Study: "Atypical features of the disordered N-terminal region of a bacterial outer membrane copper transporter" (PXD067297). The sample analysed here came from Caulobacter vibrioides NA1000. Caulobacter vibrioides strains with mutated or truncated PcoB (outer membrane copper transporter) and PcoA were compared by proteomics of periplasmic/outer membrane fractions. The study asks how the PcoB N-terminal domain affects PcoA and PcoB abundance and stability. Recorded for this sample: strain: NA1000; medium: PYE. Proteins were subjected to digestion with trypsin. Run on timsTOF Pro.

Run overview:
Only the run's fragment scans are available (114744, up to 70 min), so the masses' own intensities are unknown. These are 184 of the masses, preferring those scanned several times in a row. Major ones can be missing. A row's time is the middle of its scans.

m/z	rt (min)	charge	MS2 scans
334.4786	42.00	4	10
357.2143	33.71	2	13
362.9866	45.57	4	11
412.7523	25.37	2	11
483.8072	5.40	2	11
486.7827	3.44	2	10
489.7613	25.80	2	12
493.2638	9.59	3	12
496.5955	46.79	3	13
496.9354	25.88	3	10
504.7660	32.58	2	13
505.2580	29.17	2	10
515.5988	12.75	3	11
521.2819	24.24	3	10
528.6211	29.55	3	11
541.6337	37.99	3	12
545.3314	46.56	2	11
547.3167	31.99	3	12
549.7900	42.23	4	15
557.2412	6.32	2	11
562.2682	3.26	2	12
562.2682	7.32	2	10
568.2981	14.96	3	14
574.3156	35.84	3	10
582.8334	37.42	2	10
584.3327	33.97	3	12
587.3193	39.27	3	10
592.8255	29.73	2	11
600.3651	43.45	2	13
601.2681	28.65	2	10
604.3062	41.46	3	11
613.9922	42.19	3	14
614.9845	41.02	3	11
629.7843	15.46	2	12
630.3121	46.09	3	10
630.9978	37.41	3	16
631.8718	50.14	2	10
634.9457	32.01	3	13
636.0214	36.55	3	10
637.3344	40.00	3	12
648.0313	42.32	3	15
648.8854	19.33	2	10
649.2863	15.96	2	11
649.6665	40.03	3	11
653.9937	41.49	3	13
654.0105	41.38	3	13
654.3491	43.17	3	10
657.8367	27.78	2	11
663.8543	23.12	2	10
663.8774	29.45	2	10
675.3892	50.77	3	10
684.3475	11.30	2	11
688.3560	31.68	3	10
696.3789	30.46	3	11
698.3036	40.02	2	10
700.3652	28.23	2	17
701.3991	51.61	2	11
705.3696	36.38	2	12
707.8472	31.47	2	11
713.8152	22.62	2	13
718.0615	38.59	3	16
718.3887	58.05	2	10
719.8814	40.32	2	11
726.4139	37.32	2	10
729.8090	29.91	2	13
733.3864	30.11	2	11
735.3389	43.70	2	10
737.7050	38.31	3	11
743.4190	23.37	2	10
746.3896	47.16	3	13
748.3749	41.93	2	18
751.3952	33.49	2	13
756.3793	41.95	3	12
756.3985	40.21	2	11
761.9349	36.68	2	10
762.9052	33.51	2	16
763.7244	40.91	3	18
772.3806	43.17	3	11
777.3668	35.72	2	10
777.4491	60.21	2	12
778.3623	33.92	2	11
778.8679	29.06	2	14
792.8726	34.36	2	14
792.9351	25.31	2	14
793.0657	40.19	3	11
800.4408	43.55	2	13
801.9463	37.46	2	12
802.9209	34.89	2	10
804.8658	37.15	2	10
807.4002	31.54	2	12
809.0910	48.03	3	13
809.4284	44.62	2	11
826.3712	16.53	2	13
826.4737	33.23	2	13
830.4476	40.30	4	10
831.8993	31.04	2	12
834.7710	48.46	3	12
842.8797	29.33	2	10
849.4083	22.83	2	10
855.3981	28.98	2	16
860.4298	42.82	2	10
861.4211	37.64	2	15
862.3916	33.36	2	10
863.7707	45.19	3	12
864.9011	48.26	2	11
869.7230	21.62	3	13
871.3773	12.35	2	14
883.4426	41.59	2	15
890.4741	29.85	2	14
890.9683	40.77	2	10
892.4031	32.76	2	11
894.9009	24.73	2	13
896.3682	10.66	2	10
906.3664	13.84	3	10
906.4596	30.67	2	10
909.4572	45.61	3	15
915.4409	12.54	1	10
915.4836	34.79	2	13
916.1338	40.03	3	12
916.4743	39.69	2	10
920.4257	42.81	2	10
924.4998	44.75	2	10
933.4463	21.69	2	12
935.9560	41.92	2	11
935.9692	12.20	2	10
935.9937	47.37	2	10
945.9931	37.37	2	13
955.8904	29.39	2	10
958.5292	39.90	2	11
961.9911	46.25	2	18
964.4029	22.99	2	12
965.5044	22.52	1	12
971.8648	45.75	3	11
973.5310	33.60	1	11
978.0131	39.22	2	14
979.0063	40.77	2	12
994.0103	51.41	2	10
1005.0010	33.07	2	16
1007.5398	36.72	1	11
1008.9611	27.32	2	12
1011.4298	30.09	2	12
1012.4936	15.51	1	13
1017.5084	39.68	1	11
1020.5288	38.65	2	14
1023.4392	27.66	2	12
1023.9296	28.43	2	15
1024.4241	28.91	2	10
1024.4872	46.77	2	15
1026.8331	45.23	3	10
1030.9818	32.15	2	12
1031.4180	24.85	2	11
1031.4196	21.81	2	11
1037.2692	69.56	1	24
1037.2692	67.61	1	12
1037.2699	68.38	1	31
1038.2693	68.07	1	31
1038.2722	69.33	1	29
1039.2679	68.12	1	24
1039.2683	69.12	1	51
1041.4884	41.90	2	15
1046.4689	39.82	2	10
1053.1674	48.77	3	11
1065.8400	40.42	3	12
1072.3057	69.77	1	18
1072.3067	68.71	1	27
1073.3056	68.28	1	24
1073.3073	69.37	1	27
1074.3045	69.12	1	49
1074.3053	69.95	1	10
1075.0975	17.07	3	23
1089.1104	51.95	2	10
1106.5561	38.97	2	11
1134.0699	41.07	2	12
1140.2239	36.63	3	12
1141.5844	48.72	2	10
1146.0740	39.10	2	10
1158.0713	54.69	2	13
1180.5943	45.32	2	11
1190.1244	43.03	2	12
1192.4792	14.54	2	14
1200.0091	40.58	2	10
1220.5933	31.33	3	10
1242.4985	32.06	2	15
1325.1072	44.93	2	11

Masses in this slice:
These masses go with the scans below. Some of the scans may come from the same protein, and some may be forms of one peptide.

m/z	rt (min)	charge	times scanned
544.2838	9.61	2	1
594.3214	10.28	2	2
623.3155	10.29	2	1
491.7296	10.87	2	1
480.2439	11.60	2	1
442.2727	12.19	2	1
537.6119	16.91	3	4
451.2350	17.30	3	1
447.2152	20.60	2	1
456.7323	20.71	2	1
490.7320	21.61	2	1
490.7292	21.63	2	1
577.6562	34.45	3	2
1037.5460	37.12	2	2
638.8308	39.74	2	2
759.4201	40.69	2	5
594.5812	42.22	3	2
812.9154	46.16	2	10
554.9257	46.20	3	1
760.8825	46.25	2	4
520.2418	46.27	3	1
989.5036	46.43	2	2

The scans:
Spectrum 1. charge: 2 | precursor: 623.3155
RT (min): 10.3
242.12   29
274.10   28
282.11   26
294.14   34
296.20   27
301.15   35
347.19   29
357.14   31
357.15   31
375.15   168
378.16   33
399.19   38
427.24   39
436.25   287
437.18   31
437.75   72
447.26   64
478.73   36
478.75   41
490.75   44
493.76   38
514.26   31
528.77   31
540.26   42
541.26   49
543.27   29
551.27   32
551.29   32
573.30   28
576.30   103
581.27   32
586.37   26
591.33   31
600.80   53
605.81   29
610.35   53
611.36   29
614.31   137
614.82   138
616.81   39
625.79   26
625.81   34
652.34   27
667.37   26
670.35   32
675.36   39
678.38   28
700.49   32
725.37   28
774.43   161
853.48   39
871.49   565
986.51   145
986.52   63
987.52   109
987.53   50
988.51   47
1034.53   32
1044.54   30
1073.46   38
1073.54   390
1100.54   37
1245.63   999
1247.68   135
Explained peaks:
- precursor, 1245.63
- y7, 871.49
- y9, 1073.54
- y7++, 436.25
- b4, 375.15
- y6, 774.43
- precursor-H2O++, 614.31
- y4, 576.30
- y3, 447.26
- y8, 986.52
- internal PVVEK[+57.0215], 610.35
- b10-H2O++, 541.26
- y7-H2O++, 427.24
- y5, 675.36
- y7-H2O, 853.48
- internal SDPV, 399.19
- y8++, 493.76
- b7, 670.35
- b4-H2O, 357.14
- y9-NH3++, 528.77
- b3-H2O, 242.12
- internal ASD, 274.10
- b7-H2O, 652.34
Peptide: TASDPVVEK[+57.0215]DK - 60% / TASDPVVEKDK[+57.0215] - 10% / TASDPVVEKD[+57.0215]K - 5% / something else - 25%
Source protein: Chaperone protein DnaK (dnaK, P20442), if the peptide is right

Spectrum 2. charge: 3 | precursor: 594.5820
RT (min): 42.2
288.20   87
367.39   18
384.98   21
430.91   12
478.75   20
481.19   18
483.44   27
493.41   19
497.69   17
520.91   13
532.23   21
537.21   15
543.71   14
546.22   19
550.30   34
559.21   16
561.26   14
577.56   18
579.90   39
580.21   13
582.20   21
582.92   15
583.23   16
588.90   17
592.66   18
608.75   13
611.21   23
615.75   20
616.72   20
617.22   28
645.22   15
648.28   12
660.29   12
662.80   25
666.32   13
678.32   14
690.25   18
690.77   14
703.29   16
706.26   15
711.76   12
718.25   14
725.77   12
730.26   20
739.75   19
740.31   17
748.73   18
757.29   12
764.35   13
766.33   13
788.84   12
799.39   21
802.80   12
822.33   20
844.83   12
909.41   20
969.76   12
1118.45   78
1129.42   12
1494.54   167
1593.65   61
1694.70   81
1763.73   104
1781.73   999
Explained peaks:
- precursor, 1781.73
- b14, 1494.54
- y2, 288.20
- y15, 1694.70
- y14, 1593.65
- y4, 550.30
- precursor-NH3+++, 588.90
- y13++, 740.31
- y12-NH3++, 703.29
Peptide: STNGDTFLGGEDFDLR and a calcium ion in place of two protons (+37.947 Da), position not fixed by the fragments - 25% / something else - 75%
Source protein: Chaperone protein DnaK (dnaK, P20442), if the peptide is right

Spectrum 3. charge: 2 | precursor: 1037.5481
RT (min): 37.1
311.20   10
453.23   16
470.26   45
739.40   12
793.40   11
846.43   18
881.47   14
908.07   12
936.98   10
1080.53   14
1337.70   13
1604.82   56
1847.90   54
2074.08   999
Explained peaks:
- precursor, 2074.08
- y16, 1604.82
- y18, 1847.90
- b4, 470.26
- y8, 846.43
- b4-NH3, 453.23
- y10, 1080.53
- b9, 881.47
- b7, 739.40
- b8-NH3, 793.40
Peptide: IINEPTAAALAYGLDKNDGK - 90%
Source protein: Chaperone protein DnaK (dnaK, P20442)

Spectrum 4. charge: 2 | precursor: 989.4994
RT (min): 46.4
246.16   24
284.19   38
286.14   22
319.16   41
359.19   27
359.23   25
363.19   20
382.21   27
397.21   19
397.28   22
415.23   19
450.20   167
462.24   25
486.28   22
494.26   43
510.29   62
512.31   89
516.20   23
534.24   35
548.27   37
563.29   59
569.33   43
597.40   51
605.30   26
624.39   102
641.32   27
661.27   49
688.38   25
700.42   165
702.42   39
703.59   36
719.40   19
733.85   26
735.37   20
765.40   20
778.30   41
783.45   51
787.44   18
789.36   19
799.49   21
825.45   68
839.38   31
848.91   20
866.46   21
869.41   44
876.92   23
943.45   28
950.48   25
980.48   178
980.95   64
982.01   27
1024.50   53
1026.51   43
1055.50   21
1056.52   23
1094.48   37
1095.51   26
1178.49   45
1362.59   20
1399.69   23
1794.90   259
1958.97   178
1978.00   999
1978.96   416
Explained peaks:
- precursor, 1978.00
- precursor-H2O++, 980.48
- y4, 450.20
- b5, 512.31
- y5, 563.29
- b8, 783.45
- y11-NH3, 1178.49
- y3, 319.16
- b3, 284.19
- y10, 1094.48
- y16-NH3++, 839.38
- y14++, 733.85
- b4, 397.28
Peptide: IIGIDLGTTNSC[+57.0215]VAIMDGK - 90%
Source protein: Chaperone protein DnaK (dnaK, P20442)

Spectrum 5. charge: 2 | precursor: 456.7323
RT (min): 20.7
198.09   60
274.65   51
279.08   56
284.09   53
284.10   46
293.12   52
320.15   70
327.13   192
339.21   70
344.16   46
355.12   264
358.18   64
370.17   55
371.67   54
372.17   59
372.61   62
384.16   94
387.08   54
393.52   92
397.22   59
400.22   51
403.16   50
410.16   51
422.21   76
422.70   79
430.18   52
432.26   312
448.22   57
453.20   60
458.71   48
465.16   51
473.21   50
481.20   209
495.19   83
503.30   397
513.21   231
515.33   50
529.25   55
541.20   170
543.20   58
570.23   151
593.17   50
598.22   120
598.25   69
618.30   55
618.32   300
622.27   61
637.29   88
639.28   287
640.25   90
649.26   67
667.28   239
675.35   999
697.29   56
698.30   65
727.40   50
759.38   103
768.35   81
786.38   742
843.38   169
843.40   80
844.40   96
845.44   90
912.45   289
Explained peaks:
- y6, 675.35
- y4, 503.30
- y3, 432.26
- y5, 618.32
- precursor, 912.45
- b7, 667.28
- b6, 481.20
- internal T[-18.0106]GDA, 327.13
- b7-H2O, 649.26
- precursor-NH3++, 448.22
- b5, 410.16
Peptide: GPT[-18.0106]GDAWVK - 85% / something else - 15%
Source protein: Chaperone protein DnaK (dnaK, P20442)

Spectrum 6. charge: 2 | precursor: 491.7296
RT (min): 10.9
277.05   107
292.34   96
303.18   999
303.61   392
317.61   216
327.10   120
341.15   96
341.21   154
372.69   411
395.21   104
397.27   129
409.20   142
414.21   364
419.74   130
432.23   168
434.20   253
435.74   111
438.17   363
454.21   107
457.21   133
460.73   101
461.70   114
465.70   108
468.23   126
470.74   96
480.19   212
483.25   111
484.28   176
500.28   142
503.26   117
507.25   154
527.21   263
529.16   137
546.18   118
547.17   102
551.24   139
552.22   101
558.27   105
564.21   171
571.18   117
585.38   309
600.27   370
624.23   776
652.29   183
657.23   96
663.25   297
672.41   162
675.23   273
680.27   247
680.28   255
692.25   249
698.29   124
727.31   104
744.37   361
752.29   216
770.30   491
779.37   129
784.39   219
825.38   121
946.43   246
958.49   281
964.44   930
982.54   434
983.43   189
Explained peaks:
- y3, 303.18
- y7, 770.30
- y6-NH3, 600.27
- y4-H2O, 414.21
- b6-NH3, 663.25
- b6, 680.28
- y7-H2O, 752.29
- a6, 652.29
- y4, 432.23
- b5, 551.24
- y5, 503.26
Peptide: VIENAEGAR and an aluminium ion in place of three protons (+23.958 Da), position not fixed by the fragments - 90%
Source protein: Chaperone protein DnaK (dnaK, P20442)

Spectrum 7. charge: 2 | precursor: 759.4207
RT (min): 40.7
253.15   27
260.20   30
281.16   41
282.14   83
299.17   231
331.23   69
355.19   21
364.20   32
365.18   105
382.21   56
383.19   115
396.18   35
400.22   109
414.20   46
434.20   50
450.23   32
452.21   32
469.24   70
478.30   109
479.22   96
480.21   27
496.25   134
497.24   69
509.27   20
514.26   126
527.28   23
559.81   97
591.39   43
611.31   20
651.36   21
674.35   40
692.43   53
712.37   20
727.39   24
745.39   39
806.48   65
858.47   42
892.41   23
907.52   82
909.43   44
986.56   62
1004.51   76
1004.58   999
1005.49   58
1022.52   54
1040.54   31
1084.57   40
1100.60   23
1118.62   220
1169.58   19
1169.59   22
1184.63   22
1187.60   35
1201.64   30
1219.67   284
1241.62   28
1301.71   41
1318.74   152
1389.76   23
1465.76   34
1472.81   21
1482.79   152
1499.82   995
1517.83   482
Explained peaks:
- y9, 1004.58
- precursor, 1517.83
- y11, 1219.67
- b3, 299.17
- y10, 1118.62
- y12, 1318.74
- b5-H2O, 496.25
- b5, 514.26
- b4-NH3, 383.19
- y4, 478.30
- b4, 400.22
- y10++, 559.81
- b3-NH3, 282.14
- y8, 907.52
- y3, 331.23
- b5-NH3, 497.24
- y7, 806.48
- y9-H2O, 986.56
- b4-H2O, 382.21
- b10-H2O, 1022.52
- y6, 692.43
- internal TNPT, 414.20
- b9-H2O, 909.43
- y5, 591.39
- b3-H2O, 281.16
- y12-NH3, 1301.71
- internal PTNTLF, 674.35
- b11, 1187.60
- b10, 1040.54
- y2, 260.20
- b12-NH3, 1241.62
- internal PTNTL, 527.28
- y10-H2O, 1100.60
- y13, 1389.76
- b11-H2O, 1169.59
- y12-NH3++, 651.36
- b7, 712.37
- b6, 611.31
Peptide: QAVTNPTNTLFAIK - 99%
Source protein: Chaperone protein DnaK (dnaK, P20442)

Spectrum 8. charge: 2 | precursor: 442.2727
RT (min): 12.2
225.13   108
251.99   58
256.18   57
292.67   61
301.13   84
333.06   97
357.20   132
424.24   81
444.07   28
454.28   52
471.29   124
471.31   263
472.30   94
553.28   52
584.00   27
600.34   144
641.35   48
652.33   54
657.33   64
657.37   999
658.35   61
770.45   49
Explained peaks:
- y6, 657.37
- y4, 471.31
- y5, 600.34
- y4-NH3, 454.28
- y7, 770.45
Peptide: LIGQ[+0.9840]PAKR - 98%
Source protein: Chaperone protein DnaK (dnaK, P20442)

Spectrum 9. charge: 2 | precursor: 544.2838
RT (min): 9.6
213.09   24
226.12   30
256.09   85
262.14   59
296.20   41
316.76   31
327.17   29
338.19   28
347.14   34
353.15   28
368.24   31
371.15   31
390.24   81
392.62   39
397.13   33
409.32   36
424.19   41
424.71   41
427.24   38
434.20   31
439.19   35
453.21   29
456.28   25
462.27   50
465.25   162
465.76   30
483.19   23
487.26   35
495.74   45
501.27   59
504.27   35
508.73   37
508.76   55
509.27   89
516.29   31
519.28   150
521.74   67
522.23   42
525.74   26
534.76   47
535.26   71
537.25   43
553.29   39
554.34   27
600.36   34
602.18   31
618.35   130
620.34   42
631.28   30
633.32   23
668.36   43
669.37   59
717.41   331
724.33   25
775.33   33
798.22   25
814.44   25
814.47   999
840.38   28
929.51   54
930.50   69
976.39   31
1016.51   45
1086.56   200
Explained peaks:
- y7, 814.47
- y6, 717.41
- y8++, 465.25
- y4, 519.28
- y5, 618.35
- b3-H2O, 256.09
- y3, 390.24
- y2, 262.14
- y4-H2O, 501.27
- y9++, 508.76
- y8, 929.51
- y9, 1016.51
- internal PVVEKD, 668.36
- internal PVV, 296.20
- b4, 371.15
- b4-H2O, 353.15
- internal VVEK, 456.28
- internal DP, 213.09
Peptide: ASDPVVEKDK - 99%
Source protein: Chaperone protein DnaK (dnaK, P20442)

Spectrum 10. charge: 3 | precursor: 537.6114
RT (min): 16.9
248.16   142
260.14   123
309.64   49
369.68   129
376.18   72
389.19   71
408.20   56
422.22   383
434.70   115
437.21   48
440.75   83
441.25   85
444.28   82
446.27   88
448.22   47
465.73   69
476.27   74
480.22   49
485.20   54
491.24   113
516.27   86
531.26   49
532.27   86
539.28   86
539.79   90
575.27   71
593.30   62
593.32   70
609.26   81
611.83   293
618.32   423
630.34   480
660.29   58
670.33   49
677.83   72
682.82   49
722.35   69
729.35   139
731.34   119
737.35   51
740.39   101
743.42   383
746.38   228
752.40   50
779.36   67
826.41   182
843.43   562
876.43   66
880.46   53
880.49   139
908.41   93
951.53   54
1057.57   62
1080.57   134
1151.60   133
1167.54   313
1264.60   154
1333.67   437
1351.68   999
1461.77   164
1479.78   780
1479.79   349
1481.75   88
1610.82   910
Explained peaks:
- y13, 1351.68
- precursor, 1610.82
- y14, 1479.78
- y6, 630.34
- y13-H2O, 1333.67
- y7, 743.42
- b11, 1167.54
- y12++, 611.83
- y14-H2O, 1461.77
- b12, 1264.60
- y2, 248.16
- y8, 880.49
- y10, 1080.57
- y11, 1151.60
- b2, 260.14
- b7, 731.34
- b8++, 434.70
- b9++, 491.24
- y14++, 740.39
- y10-NH3++, 532.27
- y8++ M+1, 441.25
- y8++, 440.75
- y4, 444.28
- y9++, 476.27
- b3, 389.19
- b11-H2O++, 575.27
- b6, 660.29
- y9, 951.53
- b5, 531.26
- internal HLGE, 437.21
Peptide: MKEAAEAHLGEPVTK - 99%
Source protein: Chaperone protein DnaK (dnaK, P20442)

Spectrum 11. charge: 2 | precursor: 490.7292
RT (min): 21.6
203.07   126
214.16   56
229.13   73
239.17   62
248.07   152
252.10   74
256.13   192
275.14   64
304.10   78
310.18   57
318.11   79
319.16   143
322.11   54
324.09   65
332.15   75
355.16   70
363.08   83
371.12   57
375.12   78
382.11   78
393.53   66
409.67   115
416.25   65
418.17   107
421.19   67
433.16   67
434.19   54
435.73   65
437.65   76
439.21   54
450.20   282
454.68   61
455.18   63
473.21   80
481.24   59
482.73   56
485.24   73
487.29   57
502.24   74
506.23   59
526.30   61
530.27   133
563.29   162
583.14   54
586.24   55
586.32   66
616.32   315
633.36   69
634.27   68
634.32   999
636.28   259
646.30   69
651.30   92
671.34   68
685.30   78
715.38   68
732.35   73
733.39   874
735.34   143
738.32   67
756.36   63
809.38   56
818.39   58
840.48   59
Compared with scan 4, this peptide measures about 997.54 Da lighter. The peaks in common include scan 4's y3, y4 and y5.
Explained peaks:
- y6, 634.32
- y7, 733.39
- y4, 450.20
- y5, 563.29
- b2, 248.07
- y3, 319.16
- b4, 418.17
- internal MDG, 304.10
- y7-H2O, 715.38
Peptide: SC[+57.0215]VAIMDGK - 99%
Source protein: Chaperone protein DnaK (dnaK, P20442)

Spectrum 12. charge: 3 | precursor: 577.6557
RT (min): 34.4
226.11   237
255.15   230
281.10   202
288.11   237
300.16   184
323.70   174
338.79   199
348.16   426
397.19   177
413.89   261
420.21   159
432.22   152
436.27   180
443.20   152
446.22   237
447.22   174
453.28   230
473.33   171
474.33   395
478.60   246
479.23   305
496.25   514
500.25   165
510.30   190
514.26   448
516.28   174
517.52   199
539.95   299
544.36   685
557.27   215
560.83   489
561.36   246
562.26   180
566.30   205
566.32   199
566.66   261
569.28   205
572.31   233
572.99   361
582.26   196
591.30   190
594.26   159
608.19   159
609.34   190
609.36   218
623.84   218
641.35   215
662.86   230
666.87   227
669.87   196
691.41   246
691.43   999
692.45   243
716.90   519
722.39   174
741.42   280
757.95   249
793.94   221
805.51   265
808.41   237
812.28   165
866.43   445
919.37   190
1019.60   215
Compared with scan 7, the neutral mass is about 213.12 Da heavier. Recurring here: that scan's b5. Moved by the same mass: scan 7's y3 to 544.36 (y4 here), y4 to 691.43 (y5 here), y7 to 1019.60 (y8 here).
Explained peaks:
- y5, 691.43
- y4, 544.36
- y12++, 716.90
- b5-H2O, 496.25
- y9++, 560.83
- b5, 514.26
- b8-H2O, 808.41
- y7++, 453.28
- y10++, 609.36
- y8, 1019.60
- y8++, 510.30
Peptide: QAVTNPTNTLFAIK[+57.0215]R - 70% / something else - 30%
Source protein: Chaperone protein DnaK (dnaK, P20442), if the peptide is right

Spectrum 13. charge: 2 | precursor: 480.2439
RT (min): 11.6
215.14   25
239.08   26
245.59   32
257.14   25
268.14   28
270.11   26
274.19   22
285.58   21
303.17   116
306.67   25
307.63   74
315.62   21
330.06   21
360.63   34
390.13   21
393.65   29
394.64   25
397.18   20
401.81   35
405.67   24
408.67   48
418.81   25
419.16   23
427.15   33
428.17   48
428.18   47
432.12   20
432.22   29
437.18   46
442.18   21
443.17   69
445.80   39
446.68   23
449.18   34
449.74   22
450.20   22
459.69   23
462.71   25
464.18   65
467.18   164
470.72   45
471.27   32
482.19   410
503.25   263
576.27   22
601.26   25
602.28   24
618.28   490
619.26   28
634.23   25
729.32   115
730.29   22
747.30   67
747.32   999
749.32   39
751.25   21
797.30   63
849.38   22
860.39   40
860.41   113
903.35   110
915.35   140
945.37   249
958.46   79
Relative to scan 6, this peptide measures about 22.97 Da lighter. Shared peaks include scan 6's y3, y4 and y5. Moved by the same mass: that scan's y7 to 747.32.
Explained peaks:
- y7, 747.32
- y6, 618.28
- y5, 503.25
- y3, 303.17
- y7-H2O, 729.32
- y8, 860.41
- y4, 432.22
- y6-NH3, 601.26
Peptide: VIEN[+0.9840]AEGAR - 99%
Source protein: Chaperone protein DnaK (dnaK, P20442)

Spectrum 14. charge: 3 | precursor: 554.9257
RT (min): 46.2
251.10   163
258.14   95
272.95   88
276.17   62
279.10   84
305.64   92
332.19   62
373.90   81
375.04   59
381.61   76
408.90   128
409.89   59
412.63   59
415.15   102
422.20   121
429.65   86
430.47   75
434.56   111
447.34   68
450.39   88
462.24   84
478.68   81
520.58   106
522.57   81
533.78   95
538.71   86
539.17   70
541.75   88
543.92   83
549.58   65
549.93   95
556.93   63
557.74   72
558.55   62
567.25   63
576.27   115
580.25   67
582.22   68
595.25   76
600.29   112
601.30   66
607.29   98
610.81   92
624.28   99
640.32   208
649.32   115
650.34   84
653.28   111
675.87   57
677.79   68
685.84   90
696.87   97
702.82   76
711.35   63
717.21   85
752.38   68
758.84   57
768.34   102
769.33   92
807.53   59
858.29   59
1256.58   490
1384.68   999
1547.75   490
Explained peaks: nothing assigned
Peptide: unassigned

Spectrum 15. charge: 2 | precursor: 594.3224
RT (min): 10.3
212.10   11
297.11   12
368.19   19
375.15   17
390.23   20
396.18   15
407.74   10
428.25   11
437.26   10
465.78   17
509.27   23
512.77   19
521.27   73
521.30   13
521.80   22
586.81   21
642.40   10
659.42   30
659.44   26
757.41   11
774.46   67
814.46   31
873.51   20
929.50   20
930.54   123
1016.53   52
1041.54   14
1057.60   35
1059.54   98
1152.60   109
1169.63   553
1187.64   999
Explained peaks:
- precursor, 1187.64
- y8, 930.54
- b9++, 521.27
- y6, 774.46
- y5, 659.42
- y7, 873.51
- y3, 390.23
- y8++, 465.78
- b4-H2O, 396.18
- b9, 1041.54
- y9-NH3++, 521.30
- y6-NH3, 757.41
- y7-H2O++, 428.25
- y7++, 437.26
- y5-NH3, 642.40
Peptide: EQGVDLRKDK - 99%
Source protein: Chaperone protein DnaK (dnaK, P20442)
Another precursor seems to contribute: TASDPVVEKDK [z=2] - b4 375.15, y7 814.46, y8 929.50, y9 1016.53

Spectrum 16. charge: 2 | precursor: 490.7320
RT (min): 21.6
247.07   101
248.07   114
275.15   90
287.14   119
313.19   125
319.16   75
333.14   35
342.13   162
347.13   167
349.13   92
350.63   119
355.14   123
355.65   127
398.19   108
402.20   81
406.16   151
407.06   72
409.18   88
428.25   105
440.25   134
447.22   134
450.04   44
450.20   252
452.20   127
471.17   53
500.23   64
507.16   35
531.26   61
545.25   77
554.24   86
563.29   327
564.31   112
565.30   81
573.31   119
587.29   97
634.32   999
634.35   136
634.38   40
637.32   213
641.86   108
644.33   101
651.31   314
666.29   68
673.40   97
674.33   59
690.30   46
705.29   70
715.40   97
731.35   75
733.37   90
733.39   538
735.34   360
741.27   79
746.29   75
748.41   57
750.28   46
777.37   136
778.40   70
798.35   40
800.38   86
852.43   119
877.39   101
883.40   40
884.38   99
Same precursor as scan 11 and at about the same time. The peaks in common include scan 11's b2, y3, y4, y5, y6 and y7.
Explained peaks:
- y6, 634.32
- y7, 733.39
- y5, 563.29
- y4, 450.20
- b3, 347.13
- y8++, 447.22
- b2, 248.07
- y3, 319.16
- b5, 531.26
Peptide: SC[+57.0215]VAIMDGK - 99%
Source protein: Chaperone protein DnaK (dnaK, P20442)

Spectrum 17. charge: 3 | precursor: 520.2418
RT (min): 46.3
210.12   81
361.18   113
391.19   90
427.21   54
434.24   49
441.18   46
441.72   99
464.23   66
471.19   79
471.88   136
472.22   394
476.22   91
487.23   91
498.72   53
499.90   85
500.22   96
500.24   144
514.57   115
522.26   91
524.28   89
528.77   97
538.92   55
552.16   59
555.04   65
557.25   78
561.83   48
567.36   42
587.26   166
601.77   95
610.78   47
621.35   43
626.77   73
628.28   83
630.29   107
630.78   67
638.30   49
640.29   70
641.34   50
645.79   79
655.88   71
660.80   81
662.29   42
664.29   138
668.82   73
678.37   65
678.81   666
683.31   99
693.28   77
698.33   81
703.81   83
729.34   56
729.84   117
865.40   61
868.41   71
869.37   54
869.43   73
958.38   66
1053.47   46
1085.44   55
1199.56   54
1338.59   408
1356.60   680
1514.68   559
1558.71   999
Explained peaks: nothing assigned
Peptide: none found

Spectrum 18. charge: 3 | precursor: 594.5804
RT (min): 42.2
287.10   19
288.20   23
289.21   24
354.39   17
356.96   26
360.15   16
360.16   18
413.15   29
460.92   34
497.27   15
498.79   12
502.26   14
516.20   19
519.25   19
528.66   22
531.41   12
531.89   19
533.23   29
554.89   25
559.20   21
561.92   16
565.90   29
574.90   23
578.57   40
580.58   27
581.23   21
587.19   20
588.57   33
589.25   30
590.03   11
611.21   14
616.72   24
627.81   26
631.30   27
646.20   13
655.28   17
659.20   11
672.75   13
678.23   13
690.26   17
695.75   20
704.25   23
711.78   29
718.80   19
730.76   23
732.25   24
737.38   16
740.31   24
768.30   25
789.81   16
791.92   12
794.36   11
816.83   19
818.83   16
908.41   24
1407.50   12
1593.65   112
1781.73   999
Explained peaks:
- precursor, 1781.73
- y14, 1593.65
- precursor-H2O+++, 588.57
- y13++, 740.31
- y8, 908.41
- y2, 288.20
- y14+++, 531.89
- b4, 360.15
- y6, 794.36
Peptide: STNGDTFLGGEDFDLR with a calcium ion in place of two protons (+37.947 Da); the site is not settled - 40% / something else - 60%
Source protein: Chaperone protein DnaK (dnaK, P20442), if the peptide is right

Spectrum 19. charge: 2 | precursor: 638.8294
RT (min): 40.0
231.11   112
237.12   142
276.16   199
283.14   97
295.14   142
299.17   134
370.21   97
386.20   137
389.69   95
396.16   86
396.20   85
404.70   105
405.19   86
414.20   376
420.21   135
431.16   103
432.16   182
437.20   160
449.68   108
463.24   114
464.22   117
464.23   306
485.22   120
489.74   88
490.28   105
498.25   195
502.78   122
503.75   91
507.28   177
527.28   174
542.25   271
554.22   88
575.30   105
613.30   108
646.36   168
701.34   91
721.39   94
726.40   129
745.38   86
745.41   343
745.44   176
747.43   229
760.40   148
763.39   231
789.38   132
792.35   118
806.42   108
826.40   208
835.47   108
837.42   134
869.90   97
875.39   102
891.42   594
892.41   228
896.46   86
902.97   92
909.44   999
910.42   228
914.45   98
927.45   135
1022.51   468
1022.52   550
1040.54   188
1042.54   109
Against scan 7, the neutral mass is about 241.18 Da lighter. Shared peaks include scan 7's b3 and b10. Shifted by that mass: that scan's y4 to 237.12 (y2 here), y9 to 763.39 (y7 here).
Explained peaks:
- b9-H2O, 909.44
- b10-H2O, 1022.52
- y7, 763.39
- b9-NH3, 910.42
- b8, 826.40
- b10, 1040.54
- internal PTNTL, 527.28
- y2, 237.12
- internal AVTN, 386.20
- b9, 927.45
- b3, 299.17
- y7-H2O, 745.38
Peptide: QAVTNPTNTLFA - 85% / something else - 15%
Source protein: Chaperone protein DnaK (dnaK, P20442)

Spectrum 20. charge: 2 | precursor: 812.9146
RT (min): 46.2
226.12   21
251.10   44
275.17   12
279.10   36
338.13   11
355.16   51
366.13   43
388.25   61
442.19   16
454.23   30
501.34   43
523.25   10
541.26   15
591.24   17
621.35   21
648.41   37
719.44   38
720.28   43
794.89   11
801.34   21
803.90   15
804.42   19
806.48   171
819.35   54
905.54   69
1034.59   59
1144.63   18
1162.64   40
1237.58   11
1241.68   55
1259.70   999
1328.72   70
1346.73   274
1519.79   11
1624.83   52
Explained peaks:
- y11, 1259.70
- y12, 1346.73
- y7, 806.48
- y12-H2O, 1328.72
- y8, 905.54
- y3, 388.25
- y9, 1034.59
- y11-H2O, 1241.68
- b7, 819.35
- precursor, 1624.83
- internal PQE, 355.16
- a2, 251.10
- y4, 501.34
- b3, 366.13
- b6, 720.28
- y10, 1162.64
- y6, 719.44
- y5, 648.41
- b2, 279.10
- internal PQEV, 454.23
- b7-H2O, 801.34
- internal PQ, 226.12
- y11-H2O++, 621.35
- y10-H2O, 1144.63
- b5, 591.24
- internal SPQE, 442.19
- internal PQEVS, 541.26
- precursor-H2O++, 803.90
- y2, 275.17
- a3, 338.13
- b11, 1237.58
Peptide: DYSPQEVSAFILQK - 99%
Source protein: Chaperone protein DnaK (dnaK, P20442)

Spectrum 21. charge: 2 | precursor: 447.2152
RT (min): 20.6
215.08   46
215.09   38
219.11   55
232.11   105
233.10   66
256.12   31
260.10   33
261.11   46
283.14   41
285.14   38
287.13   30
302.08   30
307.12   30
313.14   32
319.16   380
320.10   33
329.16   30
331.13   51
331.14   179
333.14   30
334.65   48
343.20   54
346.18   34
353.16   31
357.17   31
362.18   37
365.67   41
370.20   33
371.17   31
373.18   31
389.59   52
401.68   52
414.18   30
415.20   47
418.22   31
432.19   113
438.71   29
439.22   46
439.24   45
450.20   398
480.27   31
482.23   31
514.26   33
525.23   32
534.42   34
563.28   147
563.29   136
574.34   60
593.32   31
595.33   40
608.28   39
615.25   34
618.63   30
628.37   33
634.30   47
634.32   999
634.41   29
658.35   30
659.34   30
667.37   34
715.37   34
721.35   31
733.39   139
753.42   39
Against scan 11, this peptide measures about 87.03 Da lighter. Shared peaks include scan 11's y3, y4, y5, y6 and y7. Shifted by that mass: scan 11's b4 to 331.14 (b3 here).
Explained peaks:
- y6, 634.32
- y4, 450.20
- y3, 319.16
- b3, 331.14
- y5, 563.28
- y7, 733.39
- y4-H2O, 432.19
- a2, 232.11
- y7-H2O, 715.37
- b2, 260.10
- b3-H2O, 313.14
Peptide: C[+57.0215]VAIMDGK - 99%
Source protein: Chaperone protein DnaK (dnaK, P20442)

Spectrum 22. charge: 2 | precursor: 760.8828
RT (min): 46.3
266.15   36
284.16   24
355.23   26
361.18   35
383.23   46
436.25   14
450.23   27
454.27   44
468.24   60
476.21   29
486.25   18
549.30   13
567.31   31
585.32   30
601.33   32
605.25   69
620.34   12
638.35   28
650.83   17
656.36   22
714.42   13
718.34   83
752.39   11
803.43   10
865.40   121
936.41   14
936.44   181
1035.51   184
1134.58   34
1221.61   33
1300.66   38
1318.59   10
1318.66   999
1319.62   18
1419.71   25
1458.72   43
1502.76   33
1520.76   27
Explained peaks:
- y12, 1318.66
- y9, 1035.51
- y8, 936.44
- y7, 865.40
- y6, 718.34
- y5, 605.25
- b5-H2O, 468.24
- internal PSVV, 383.23
- internal PSVVA, 454.27
- y12-H2O, 1300.66
- internal PSV-H2O, 266.15
- y3, 361.18
- y10, 1134.58
- y11, 1221.61
- internal PSVVAF, 601.33
- b6-H2O, 567.31
- b6, 585.32
- y4, 476.21
- b7-H2O, 638.35
- precursor, 1520.76
- y13, 1419.71
- internal PSV, 284.16
- b7, 656.36
- b5, 486.25
- y12-H2O++, 650.83
- b8, 803.43
Peptide: TTPSVVAFLEDGER - 99%
Source protein: Chaperone protein DnaK (dnaK, P20442)

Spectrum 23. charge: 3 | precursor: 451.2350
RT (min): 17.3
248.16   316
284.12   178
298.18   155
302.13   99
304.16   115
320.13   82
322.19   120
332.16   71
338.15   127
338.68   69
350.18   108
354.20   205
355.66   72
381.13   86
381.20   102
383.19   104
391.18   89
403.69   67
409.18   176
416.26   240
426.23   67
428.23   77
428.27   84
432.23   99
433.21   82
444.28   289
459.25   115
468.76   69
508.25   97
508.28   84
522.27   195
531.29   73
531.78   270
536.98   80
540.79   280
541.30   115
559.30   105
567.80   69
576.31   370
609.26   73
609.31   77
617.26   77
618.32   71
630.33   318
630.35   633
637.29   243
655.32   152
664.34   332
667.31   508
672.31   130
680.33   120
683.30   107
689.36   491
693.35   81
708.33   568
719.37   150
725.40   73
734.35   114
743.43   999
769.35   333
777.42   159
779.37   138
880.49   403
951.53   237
Relative to scan 10, the neutral mass is about 259.13 Da lighter. The peaks in common include that scan's y2, y4, y6, y7, y8 and y9.
Explained peaks:
- y7, 743.43
- y6, 630.35
- y8, 880.49
- y11++, 576.31
- y2, 248.16
- y4, 444.28
- y10++, 540.79
- y10-H2O++, 531.78
- y9, 951.53
- internal AEAH, 409.18
- internal PVT, 298.18
- b8, 779.37
- internal EAH, 338.15
- internal AHL, 322.19
- y8-NH3++, 432.23
- b6, 609.26
- y11-NH3++, 567.80
Peptide: EAAEAHLGEPVTK - 99%
Source protein: Chaperone protein DnaK (dnaK, P20442)

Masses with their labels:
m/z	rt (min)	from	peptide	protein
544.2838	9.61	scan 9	ASDPVVEKDK	dnaK
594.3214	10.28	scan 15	EQGVDLRKDK	dnaK
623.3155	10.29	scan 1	TASDPVVEK[+57.0215]DK (uncertain)	dnaK, if the peptide is right
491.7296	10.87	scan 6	VIENAEGAR + an aluminium ion in place of three protons (+23.958 Da) (site open)	dnaK
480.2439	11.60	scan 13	VIEN[+0.9840]AEGAR	dnaK
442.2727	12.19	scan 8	LIGQ[+0.9840]PAKR	dnaK
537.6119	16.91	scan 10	MKEAAEAHLGEPVTK	dnaK
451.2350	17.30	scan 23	EAAEAHLGEPVTK	dnaK
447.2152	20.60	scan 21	C[+57.0215]VAIMDGK	dnaK
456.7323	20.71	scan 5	GPT[-18.0106]GDAWVK	dnaK
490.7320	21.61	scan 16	SC[+57.0215]VAIMDGK	dnaK
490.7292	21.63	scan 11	SC[+57.0215]VAIMDGK	dnaK
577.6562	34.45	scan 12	QAVTNPTNTLFAIK[+57.0215]R (uncertain)	dnaK, if the peptide is right
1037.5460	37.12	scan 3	IINEPTAAALAYGLDKNDGK	dnaK
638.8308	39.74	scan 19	QAVTNPTNTLFA	dnaK
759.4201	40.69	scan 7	QAVTNPTNTLFAIK	dnaK
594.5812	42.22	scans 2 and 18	STNGDTFLGGEDFDLR plus a calcium ion in place of two protons (+37.947 Da), site not determined (only a guess)	dnaK, if the peptide is right
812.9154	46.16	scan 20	DYSPQEVSAFILQK	dnaK
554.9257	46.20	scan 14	unassigned	-
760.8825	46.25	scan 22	TTPSVVAFLEDGER	dnaK
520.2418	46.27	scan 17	unassigned	-
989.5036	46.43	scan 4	IIGIDLGTTNSC[+57.0215]VAIMDGK	dnaK

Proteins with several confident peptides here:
- Scans 3, 4, 5, 6, 7, 8, 9, 10, 11, 13, 15, 16, 19, 20, 21, 22 and 23: 15 peptides of Chaperone protein DnaK (dnaK, P20442). These scans cover residues 4-22, 26-70, 77-86, 96-104, 109-137, 168-187 and 242-251 of its 631 residues. Scans 1, 2, 12 and 18 may belong here too.